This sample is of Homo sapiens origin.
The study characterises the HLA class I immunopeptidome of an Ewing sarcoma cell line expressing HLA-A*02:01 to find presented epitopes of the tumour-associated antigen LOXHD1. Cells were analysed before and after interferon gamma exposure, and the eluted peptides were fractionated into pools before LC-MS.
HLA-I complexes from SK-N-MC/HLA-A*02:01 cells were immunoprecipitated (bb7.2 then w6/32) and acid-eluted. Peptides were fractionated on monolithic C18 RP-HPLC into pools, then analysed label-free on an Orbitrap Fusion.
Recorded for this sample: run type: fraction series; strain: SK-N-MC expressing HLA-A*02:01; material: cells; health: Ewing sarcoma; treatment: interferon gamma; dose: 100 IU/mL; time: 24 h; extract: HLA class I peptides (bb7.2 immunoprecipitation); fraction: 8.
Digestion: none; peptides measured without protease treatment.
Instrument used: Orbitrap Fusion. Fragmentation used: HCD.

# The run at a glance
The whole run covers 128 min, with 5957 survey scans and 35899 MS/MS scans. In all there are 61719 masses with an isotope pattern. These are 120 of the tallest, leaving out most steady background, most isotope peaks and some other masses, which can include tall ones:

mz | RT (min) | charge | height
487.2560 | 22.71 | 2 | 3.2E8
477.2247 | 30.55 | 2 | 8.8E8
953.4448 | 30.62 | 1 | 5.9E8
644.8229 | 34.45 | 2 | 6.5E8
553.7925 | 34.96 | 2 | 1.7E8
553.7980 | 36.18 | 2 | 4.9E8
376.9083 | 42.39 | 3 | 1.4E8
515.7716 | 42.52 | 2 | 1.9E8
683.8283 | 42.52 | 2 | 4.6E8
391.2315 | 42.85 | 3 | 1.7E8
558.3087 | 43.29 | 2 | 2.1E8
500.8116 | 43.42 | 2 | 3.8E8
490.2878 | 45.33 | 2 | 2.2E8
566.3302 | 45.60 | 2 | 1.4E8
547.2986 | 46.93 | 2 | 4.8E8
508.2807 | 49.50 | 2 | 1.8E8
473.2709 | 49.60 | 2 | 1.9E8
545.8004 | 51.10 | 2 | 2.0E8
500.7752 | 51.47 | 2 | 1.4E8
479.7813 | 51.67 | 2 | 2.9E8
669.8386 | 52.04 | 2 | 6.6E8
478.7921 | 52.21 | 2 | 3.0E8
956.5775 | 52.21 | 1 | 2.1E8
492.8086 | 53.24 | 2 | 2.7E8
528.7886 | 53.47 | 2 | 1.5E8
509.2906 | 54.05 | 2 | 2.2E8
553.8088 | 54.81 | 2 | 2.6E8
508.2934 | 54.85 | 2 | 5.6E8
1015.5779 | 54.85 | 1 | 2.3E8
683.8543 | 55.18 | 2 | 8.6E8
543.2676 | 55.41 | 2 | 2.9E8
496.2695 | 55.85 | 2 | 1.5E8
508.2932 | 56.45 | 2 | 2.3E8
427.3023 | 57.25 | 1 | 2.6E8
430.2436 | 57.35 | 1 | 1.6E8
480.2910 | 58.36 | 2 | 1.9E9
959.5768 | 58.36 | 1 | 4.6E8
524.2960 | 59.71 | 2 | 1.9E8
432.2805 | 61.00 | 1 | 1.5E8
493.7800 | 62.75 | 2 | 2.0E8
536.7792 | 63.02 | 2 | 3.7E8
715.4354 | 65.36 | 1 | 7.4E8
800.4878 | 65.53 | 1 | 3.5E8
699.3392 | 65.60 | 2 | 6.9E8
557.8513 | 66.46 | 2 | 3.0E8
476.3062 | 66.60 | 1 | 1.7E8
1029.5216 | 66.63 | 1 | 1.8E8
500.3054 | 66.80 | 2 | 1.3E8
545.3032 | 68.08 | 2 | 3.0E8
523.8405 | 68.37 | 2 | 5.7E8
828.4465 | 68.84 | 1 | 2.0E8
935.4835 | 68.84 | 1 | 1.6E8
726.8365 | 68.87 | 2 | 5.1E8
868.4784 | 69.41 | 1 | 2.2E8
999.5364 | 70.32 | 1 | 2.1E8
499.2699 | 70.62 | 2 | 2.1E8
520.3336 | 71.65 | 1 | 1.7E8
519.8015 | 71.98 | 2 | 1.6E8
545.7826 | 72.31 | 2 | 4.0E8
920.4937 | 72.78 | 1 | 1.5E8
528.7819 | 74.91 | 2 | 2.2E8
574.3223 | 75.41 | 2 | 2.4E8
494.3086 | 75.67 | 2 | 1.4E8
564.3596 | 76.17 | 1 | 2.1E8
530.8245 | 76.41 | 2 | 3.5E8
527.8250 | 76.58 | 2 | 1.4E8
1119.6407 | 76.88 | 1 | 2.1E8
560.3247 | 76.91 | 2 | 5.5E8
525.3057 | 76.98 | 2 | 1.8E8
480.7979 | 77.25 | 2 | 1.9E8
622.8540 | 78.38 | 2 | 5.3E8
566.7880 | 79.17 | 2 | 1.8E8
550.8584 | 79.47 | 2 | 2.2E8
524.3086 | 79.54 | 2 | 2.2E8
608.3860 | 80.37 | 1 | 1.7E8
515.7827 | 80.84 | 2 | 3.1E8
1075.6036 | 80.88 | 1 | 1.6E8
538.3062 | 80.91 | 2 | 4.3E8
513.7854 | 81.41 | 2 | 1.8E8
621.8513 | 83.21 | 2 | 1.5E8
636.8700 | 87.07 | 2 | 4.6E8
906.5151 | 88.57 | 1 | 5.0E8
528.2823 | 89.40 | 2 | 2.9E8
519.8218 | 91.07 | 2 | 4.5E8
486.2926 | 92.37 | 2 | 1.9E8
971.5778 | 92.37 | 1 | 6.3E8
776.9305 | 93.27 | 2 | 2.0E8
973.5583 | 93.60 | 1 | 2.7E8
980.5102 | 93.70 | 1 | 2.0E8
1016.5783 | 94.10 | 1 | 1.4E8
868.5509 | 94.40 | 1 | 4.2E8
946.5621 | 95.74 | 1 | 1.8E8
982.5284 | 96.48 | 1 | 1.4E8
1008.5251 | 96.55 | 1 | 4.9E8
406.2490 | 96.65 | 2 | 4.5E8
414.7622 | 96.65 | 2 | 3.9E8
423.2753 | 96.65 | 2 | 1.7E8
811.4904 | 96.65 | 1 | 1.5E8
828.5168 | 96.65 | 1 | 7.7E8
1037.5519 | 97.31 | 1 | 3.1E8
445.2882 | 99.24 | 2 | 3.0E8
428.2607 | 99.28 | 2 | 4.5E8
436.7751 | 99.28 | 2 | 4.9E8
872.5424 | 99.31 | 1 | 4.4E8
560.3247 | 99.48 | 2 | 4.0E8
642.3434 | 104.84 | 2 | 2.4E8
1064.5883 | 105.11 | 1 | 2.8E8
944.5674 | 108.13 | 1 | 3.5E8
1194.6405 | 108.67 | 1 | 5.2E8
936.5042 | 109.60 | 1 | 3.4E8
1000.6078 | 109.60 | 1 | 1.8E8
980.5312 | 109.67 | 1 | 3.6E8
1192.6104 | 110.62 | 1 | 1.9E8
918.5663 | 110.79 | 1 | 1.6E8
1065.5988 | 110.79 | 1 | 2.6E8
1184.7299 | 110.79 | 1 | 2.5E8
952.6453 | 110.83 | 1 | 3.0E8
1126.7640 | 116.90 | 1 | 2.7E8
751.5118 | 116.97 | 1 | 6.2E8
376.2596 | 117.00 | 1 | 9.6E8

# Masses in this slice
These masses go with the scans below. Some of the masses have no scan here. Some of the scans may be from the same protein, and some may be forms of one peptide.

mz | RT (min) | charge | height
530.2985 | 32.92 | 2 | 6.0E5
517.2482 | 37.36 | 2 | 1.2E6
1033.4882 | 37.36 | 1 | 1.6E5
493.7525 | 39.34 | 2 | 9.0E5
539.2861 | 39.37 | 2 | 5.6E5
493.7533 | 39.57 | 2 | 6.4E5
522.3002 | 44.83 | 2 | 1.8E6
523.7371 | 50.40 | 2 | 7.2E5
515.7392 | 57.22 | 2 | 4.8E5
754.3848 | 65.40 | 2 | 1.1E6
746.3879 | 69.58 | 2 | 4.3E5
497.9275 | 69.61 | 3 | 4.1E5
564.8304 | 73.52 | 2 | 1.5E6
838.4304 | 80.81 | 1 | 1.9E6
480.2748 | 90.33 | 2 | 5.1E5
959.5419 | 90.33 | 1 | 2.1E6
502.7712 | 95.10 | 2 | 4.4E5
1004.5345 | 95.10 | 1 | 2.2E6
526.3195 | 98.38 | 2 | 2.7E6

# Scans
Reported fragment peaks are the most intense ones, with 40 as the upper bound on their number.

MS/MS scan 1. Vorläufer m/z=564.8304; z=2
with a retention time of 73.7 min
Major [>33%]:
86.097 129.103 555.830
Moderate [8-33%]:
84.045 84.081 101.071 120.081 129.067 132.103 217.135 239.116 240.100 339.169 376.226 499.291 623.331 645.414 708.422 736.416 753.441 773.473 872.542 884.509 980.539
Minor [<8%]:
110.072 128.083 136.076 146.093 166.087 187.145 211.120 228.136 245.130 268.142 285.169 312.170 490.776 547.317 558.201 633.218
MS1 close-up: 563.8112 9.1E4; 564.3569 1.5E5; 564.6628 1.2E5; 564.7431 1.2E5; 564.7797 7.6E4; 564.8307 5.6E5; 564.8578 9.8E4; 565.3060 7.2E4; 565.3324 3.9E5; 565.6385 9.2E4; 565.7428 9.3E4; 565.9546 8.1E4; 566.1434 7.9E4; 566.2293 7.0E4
Marked peaks: 555.830 (precursor-H2O²⁺), 86.097 (imm L/I), 736.416 (b6-NH3), 872.542 (y7), 773.473 (y6), 623.331 (b5-NH3), 376.226 (y3), 120.081 (imm F), 84.045 (imm Q-NH3), 645.414 (y5), 240.100 (b2-NH3), 132.103 (y1), 217.135 (internal PF-CO), 101.071 (a1), 753.441 (b6), 980.539 (b8-NH3), 239.116 (b2-H2O), 339.169 (b3-NH3), 499.291 (b8²⁺), 245.130 (internal PF), 490.776 (b8-NH3²⁺), 285.169 (internal QR), 312.170 (b5-NH3²⁺), 228.136 (internal QV)
Proposed sequence: QQVQRLPFL
Conf.: 0.99
Runners-up: none

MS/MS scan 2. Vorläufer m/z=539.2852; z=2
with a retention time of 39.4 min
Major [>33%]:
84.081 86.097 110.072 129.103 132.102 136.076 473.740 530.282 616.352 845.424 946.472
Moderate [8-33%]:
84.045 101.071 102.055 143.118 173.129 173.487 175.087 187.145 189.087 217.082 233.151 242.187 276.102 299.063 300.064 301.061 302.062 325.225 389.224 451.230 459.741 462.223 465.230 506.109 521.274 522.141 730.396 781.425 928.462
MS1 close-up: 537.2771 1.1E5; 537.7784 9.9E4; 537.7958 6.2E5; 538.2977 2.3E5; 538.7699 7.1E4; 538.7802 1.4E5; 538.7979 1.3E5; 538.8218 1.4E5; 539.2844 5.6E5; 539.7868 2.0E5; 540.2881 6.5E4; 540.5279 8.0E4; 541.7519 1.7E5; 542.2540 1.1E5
Marked peaks: 86.097 (imm L/I), 84.081 (imm K-NH3), 473.740 (b8²⁺), 530.282 (precursor-H2O²⁺), 845.424 (b7), 946.472 (b8), 132.102 (y1), 616.352 (b5), 233.151 (y2), 730.396 (b6), 389.224 (b3), 84.045 (imm Q-NH3), 465.230 (b8-NH3²⁺), 462.223 (y4), 325.225 (b3-CH4SO), 781.425 (b7-CH4SO), 276.102 (internal M(+15.99)Q), 242.187 (b2), 101.071 (imm Q), 217.082 (internal DT), 928.462 (b8-H2O), 189.087 (internal DT-CO)
Proposed sequence: KLM(+15.99)QVNDTL
Conf.: 0.99
Runners-up: none

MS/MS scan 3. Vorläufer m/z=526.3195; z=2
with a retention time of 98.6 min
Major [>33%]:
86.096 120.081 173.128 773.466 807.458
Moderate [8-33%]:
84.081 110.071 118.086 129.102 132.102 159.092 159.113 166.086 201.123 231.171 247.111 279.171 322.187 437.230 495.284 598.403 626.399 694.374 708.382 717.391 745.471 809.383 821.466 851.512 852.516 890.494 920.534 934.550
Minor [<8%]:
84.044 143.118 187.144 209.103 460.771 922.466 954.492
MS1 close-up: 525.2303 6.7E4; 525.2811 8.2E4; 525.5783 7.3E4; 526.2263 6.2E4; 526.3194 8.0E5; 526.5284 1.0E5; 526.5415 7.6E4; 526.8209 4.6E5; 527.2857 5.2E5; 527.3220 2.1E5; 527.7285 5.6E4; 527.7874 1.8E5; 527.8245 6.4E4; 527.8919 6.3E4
Marked peaks: 86.096 (imm L/I), 120.081 (imm F), 773.466 (b7), 132.102 (y1), 920.534 (b8), 626.399 (b6), 279.171 (y2), 745.471 (a7), 159.113 (a2), 598.403 (a6), 460.771 (b8²⁺)
Proposed sequence: SVLRAVFFL
Conf.: 0.80
Runners-up: SLVRAVFFL, probability 0.05

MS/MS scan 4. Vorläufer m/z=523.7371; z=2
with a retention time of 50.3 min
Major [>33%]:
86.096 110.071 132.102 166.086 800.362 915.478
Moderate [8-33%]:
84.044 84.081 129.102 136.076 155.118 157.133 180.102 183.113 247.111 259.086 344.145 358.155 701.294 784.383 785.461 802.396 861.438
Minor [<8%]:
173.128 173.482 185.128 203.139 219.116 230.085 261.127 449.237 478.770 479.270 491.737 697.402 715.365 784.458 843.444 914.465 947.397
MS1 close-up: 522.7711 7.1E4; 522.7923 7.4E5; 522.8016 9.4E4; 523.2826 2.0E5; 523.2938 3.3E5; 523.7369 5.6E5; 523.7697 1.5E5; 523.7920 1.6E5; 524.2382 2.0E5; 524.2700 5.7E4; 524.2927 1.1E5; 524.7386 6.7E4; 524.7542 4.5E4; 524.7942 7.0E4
Marked peaks: 110.071 (imm H), 800.362 (y7), 259.086 (y2), 247.111 (b2), 701.294 (y6), 183.113 (b2-CH4SO), 344.145 (internal VDE), 358.155 (y3), 84.044 (imm E-H2O), 491.737 (precursor-CH4SO²⁺), 219.116 (a2), 947.397 (y8)
Proposed sequence: VM(+15.99)VDEVVHC
Conf.: 0.99
Runners-up: none

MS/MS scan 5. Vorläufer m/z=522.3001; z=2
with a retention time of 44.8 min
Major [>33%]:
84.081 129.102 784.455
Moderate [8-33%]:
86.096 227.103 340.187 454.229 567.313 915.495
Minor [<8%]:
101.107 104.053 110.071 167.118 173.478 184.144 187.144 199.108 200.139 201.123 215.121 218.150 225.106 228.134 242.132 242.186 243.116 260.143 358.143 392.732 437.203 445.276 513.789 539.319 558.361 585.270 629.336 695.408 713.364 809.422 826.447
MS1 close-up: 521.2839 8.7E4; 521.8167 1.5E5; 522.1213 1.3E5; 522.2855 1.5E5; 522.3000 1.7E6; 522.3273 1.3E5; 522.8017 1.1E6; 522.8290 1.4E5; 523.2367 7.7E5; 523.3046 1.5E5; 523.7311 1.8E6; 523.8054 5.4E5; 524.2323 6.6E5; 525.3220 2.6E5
Marked peaks: 784.455 (y7), 84.081 (imm K-NH3), 454.229 (internal PEIN), 86.096 (imm L/I), 567.313 (internal PEINI), 915.495 (y8), 340.187 (internal PEI), 260.143 (b2), 218.150 (y2), 826.447 (b7), 392.732 (y7²⁺), 104.053 (imm M), 558.361 (y5), 695.408 (internal PEINIK), 200.139 (y2-H2O), 101.107 (a1), 513.789 (precursor-NH3²⁺), 445.276 (y4), 243.116 (b2-NH3), 358.143 (internal MPE), 713.364 (b6), 242.132 (b2-H2O), 201.123 (y2-NH3), 809.422 (b7-NH3)
Proposed sequence: KMPEINIKA
Conf.: 0.99
Runners-up: none

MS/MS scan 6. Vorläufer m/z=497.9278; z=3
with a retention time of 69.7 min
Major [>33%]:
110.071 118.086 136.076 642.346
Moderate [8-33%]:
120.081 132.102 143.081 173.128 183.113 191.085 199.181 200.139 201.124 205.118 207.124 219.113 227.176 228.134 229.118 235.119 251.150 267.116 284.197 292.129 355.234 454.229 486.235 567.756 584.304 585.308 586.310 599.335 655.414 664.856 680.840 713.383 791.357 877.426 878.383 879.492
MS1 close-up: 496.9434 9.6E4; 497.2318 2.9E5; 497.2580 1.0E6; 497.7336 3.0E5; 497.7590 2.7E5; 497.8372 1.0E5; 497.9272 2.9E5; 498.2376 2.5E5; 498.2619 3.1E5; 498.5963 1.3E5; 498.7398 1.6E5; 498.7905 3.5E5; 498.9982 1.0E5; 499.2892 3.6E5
Marked peaks: 136.076 (imm Y), 110.071 (imm H), 599.335 (y10²⁺), 267.116 (a2), 227.176 (y2-H2O), 567.756 (b9²⁺), 680.840 (b11²⁺), 132.102 (y1), 664.856 (y11²⁺)
Proposed sequence: YMIHEPEPHILL
Conf.: 0.90
Runners-up: none

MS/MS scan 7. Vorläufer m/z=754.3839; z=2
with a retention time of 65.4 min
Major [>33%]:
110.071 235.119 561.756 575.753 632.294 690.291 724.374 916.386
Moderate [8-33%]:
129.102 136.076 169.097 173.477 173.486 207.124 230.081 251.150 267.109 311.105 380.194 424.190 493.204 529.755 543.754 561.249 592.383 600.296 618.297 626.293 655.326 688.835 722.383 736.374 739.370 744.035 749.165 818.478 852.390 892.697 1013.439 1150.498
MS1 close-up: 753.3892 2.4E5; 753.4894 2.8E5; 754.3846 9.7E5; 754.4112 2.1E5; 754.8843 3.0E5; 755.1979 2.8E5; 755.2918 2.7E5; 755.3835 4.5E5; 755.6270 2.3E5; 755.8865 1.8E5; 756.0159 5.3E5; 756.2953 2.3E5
Marked peaks: 575.753 (b9²⁺), 110.071 (imm H), 916.386 (b7), 690.291 (b5), 235.119 (internal PH), 632.294 (b10²⁺), 207.124 (internal PH-CO), 136.076 (imm Y), 592.383 (y5), 688.835 (b11²⁺), 311.105 (b2), 561.249 (b4), 626.293 (b5-CH4SO), 818.478 (y7), 722.383 (precursor-CH4SO²⁺), 1150.498 (b9), 251.150 (internal IH), 267.109 (internal HE), 852.390 (b7-CH4SO), 1013.439 (b8), 380.194 (internal IHE), 424.190 (b3), 493.204 (internal HEPE)
Proposed sequence: YM(+15.99)IHEPEPHILL
Conf.: 0.99
Runners-up: none

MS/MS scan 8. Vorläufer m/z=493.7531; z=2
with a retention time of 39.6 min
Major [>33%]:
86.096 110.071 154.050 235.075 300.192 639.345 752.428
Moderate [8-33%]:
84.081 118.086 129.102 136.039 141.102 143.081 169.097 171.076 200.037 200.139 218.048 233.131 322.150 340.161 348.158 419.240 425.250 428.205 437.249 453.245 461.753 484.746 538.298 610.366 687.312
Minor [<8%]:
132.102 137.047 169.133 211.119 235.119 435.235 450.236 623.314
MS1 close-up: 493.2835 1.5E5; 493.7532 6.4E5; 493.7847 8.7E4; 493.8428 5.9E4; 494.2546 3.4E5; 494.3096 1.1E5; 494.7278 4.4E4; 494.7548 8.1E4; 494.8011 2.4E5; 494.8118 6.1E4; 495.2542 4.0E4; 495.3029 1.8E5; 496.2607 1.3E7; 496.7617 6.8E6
Marked peaks: 752.428 (y7), 235.075 (b2), 110.071 (imm H), 639.345 (y6), 300.192 (y3), 86.096 (imm L/I), 461.753 (precursor-CH4SO²⁺), 169.097 (internal PA), 453.245 (internal ITTH), 171.076 (b2-CH4SO), 141.102 (internal PA-CO), 340.161 (internal TTH), 348.158 (b3), 538.298 (y5), 484.746 (precursor-H2O²⁺), 428.205 (b8²⁺), 419.240 (y4-H2O), 687.312 (b6), 322.150 (internal TTH-H2O), 437.249 (y4), 235.119 (internal HP), 623.314 (b6-CH4SO), 450.236 (y8²⁺), 132.102 (y1)
Proposed sequence: SM(+15.99)ITTHPAL
Conf.: 0.99
Runners-up: none

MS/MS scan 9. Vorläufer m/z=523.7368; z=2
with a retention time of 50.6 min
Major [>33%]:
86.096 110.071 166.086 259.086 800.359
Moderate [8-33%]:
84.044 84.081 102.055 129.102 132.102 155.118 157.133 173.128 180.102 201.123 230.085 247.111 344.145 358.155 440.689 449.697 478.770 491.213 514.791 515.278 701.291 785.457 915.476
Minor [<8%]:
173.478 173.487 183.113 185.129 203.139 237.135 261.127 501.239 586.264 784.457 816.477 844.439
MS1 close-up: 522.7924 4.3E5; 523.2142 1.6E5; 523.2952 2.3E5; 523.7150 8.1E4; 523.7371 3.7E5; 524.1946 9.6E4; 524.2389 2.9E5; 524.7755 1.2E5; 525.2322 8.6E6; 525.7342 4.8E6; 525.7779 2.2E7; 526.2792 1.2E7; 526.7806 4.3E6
Same precursor as scan 4 and at about the same time. The peaks in common include that scan's b2, y2, y3, y6 and y7.
Marked peaks: 110.071 (imm H), 800.359 (y7), 259.086 (y2), 247.111 (b2), 701.291 (y6), 84.044 (imm E-H2O), 344.145 (internal VDE), 358.155 (y3), 102.055 (imm E), 183.113 (b2-CH4SO), 586.264 (y5)
Proposed sequence: VM(+15.99)VDEVVHC
Conf.: 0.99
Runners-up: none

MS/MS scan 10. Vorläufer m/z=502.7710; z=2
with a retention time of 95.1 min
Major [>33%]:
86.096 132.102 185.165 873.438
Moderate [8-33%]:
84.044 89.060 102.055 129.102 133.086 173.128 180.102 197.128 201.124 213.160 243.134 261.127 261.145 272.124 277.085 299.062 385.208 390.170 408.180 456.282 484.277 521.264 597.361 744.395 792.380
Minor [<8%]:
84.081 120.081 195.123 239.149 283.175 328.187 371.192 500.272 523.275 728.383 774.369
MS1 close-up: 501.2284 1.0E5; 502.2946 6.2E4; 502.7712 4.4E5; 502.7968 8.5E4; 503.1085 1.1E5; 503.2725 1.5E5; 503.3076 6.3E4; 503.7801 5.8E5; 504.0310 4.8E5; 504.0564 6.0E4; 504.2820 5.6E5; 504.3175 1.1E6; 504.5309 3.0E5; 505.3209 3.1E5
Marked peaks: 86.096 (imm L/I), 185.165 (a2), 873.438 (b8), 132.102 (y1), 521.264 (y4), 243.134 (y2-H2O), 408.180 (y3), 484.277 (b5), 213.160 (b2), 744.395 (b7), 792.380 (y7), 272.124 (internal DGV), 390.170 (y3-H2O), 385.208 (b4), 597.361 (b6), 261.127 (internal LM(+15.99)), 277.085 (internal M(+15.99)E), 261.145 (y2), 84.044 (imm E-H2O), 456.282 (a5), 102.055 (imm E), 328.187 (b3), 728.383 (y7-CH4SO), 774.369 (y7-H2O)
Proposed sequence: VLDGVLM(+15.99)EL
Conf.: 0.99
Runners-up: none

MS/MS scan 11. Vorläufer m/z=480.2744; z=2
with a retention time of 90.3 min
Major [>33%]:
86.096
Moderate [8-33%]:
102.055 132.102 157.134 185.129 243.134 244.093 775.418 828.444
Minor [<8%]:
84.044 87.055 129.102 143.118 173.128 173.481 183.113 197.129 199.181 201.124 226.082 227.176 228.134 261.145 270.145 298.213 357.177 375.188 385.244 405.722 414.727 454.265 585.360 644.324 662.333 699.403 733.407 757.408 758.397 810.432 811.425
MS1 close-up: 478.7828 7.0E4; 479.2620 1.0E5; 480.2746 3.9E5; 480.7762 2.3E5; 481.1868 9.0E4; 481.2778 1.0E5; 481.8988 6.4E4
Marked peaks: 86.096 (imm L/I), 157.134 (a2), 132.102 (y1), 185.129 (b2), 828.444 (b8), 243.134 (y2-H2O), 102.055 (imm E), 775.418 (y7), 244.093 (internal NE), 84.044 (imm E-H2O), 298.213 (b3), 173.128 (internal LS-CO), 662.333 (y6), 199.181 (internal LL-CO), 201.124 (internal LS), 87.055 (imm N), 699.403 (b7), 644.324 (y6-H2O), 375.188 (y3), 385.244 (b4), 226.082 (internal NE-H2O), 227.176 (internal LL), 758.397 (y7-NH3), 810.432 (b8-H2O), 357.177 (y3-H2O), 811.425 (b8-NH3), 183.113 (internal LS-H2O), 757.408 (y7-H2O), 585.360 (b6), 261.145 (y2), 454.265 (b5-H2O), 228.134 (internal LN)
Proposed sequence: ALLSSLNEL
Conf.: 0.99
Runners-up: none

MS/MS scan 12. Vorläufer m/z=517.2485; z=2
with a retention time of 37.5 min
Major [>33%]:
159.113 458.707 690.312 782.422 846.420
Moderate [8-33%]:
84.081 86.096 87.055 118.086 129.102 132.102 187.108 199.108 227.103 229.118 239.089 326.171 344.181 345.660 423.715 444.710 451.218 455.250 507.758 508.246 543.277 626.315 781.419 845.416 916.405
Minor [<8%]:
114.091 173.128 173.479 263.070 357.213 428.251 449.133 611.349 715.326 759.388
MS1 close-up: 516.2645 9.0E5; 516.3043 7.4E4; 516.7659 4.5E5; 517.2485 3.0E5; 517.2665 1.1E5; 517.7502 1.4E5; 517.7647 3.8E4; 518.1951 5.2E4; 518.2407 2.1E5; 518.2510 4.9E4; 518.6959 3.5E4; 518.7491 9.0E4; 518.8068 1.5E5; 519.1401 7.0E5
Marked peaks: 690.312 (b6), 458.707 (b8²⁺), 916.405 (b8), 344.181 (y3), 84.081 (imm K-NH3), 543.277 (b5), 86.096 (imm L/I), 626.315 (b6-CH4SO), 118.086 (y1), 508.246 (precursor-H2O²⁺), 345.660 (b6²⁺), 229.118 (y2-H2O), 326.171 (y3-H2O), 449.133 (internal DADM(+15.99)), 357.213 (b3), 428.251 (b4)
Proposed sequence: KLDADM(+15.99)PEV
Conf.: 0.99
Runners-up: none

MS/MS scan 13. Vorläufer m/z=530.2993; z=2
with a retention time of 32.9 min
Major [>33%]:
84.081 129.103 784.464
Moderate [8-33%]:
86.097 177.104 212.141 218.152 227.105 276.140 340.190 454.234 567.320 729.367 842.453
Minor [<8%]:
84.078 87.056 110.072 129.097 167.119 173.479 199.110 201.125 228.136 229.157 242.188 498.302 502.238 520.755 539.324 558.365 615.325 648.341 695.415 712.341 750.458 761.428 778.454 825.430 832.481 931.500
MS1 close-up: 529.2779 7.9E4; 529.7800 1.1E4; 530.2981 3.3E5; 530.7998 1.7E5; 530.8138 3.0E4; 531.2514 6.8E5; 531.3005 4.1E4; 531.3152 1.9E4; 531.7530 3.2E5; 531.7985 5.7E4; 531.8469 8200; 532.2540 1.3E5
Against scan 5, this peptide measures about 16.00 Da heavier. Shared peaks include scan 5's y2, y5 and y7. Shifted by that mass: that scan's b2 to 276.140, b6 to 729.367, b7 to 842.453, y8 to 931.500.
Marked peaks: 84.081 (imm K-NH3), 784.464 (y7), 454.234 (internal PEIN), 212.141 (b2-CH4SO), 86.097 (imm L/I), 218.152 (y2), 842.453 (b7), 567.320 (internal PEINI), 276.140 (b2), 729.367 (b6), 340.190 (internal PEI), 498.302 (precursor-CH4SO²⁺), 931.500 (y8), 778.454 (b7-CH4SO), 201.125 (y2-NH3), 825.430 (b7-NH3), 615.325 (b5), 695.415 (internal PEINIK), 87.056 (imm N), 502.238 (b4), 712.341 (b6-NH3), 558.365 (y5)
Proposed sequence: KM(+15.99)PEINIKA
Conf.: 0.99
Runners-up: none

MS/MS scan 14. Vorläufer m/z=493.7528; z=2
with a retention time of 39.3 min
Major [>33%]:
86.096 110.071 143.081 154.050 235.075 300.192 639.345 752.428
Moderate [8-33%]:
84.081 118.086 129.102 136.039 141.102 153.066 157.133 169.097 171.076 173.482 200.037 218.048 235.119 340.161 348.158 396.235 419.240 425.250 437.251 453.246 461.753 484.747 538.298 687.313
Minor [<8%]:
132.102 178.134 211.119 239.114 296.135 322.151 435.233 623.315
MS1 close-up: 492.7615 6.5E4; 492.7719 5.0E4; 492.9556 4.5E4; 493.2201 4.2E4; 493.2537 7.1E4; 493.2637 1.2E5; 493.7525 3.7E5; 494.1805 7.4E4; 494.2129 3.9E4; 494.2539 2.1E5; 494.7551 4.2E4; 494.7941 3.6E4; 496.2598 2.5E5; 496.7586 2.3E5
The same precursor as scan 8 and at about the same time. Recurring here: scan 8's b3, b6, y1, y3, y4, y5, y6 and y7.
Marked peaks: 235.075 (b2), 752.428 (y7), 110.071 (imm H), 639.345 (y6), 300.192 (y3), 86.096 (imm L/I), 169.097 (internal PA), 171.076 (b2-CH4SO), 141.102 (internal PA-CO), 453.246 (internal ITTH), 461.753 (precursor-CH4SO²⁺), 340.161 (internal TTH), 348.158 (b3), 484.747 (precursor-H2O²⁺), 437.251 (y4), 538.298 (y5), 419.240 (y4-H2O), 687.313 (b6), 235.119 (internal HP), 322.151 (internal TTH-H2O), 132.102 (y1), 239.114 (internal TH), 211.119 (internal TH-CO), 623.315 (b6-CH4SO)
Proposed sequence: SM(+15.99)ITTHPAL
Conf.: 0.99
Runners-up: none

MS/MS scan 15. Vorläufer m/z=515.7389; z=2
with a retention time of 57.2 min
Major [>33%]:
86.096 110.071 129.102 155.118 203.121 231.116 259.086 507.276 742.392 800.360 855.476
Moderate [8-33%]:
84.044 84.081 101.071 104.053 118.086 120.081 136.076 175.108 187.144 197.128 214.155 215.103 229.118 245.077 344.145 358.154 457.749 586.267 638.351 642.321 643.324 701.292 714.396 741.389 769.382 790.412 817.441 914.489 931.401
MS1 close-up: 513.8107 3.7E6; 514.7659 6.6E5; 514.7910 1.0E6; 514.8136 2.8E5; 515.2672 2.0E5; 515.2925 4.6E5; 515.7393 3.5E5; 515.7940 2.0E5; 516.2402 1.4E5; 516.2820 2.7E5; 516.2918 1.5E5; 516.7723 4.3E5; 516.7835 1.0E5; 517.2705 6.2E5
Against scan 9, the neutral mass is about 16.00 Da lighter. Recurring here: scan 9's y2, y3, y5, y6 and y7. Shifted by that mass: that scan's b2 to 231.116.
Marked peaks: 800.360 (y7), 203.121 (a2), 231.116 (b2), 259.086 (y2), 110.071 (imm H), 701.292 (y6), 344.145 (internal VDE), 84.044 (imm E-H2O), 104.053 (imm M), 931.401 (y8), 358.154 (y3), 229.118 (y4²⁺), 586.267 (y5)
Proposed sequence: VMVDEVVHC
Conf.: 0.99
Runners-up: none

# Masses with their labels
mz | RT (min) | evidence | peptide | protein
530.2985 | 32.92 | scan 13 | KM(+15.99)PEINIKA | AHNAK
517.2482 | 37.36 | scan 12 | KLDADM(+15.99)PEV | AHNAK
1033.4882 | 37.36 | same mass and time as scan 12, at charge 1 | KLDADM(+15.99)PEV | AHNAK
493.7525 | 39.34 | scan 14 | SM(+15.99)ITTHPAL | HTT
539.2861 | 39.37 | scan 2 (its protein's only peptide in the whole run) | KLM(+15.99)QVNDTL | SLC24A3 (rests on one peptide)
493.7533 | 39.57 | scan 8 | SM(+15.99)ITTHPAL | HTT
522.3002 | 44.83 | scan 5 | KMPEINIKA | AHNAK
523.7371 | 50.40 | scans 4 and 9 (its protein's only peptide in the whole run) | VM(+15.99)VDEVVHC | METTL15 (or a close relative) (rests on one peptide)
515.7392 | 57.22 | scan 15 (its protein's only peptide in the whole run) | VMVDEVVHC | METTL15 (or a close relative) (rests on one peptide)
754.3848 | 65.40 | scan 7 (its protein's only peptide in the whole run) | YM(+15.99)IHEPEPHILL | CKS2 (or a close relative) (rests on one peptide)
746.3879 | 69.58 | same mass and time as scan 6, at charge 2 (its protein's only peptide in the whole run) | YMIHEPEPHILL | CKS2 (or a close relative) (rests on one peptide)
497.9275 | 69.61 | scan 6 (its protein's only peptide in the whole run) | YMIHEPEPHILL | CKS2 (or a close relative) (rests on one peptide)
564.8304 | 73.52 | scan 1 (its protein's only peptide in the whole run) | QQVQRLPFL | POMP (rests on one peptide)
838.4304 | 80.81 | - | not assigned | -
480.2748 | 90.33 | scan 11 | ALLSSLNEL | AR
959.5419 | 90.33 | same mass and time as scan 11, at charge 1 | ALLSSLNEL | AR
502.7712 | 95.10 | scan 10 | VLDGVLM(+15.99)EL | MDH1
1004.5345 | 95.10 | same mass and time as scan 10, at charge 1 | VLDGVLM(+15.99)EL | MDH1
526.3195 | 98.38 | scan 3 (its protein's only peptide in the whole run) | SVLRAVFFL (uncertain) | GRIA3, if the peptide is right (rests on one peptide)

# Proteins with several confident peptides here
- Scans 5, 12 and 13: 2 peptides of Neuroblast differentiation-associated protein AHNAK (AHNAK, Q09666). These scans cover residues 2352-2360 and 4838-4846 of its 5890 residues.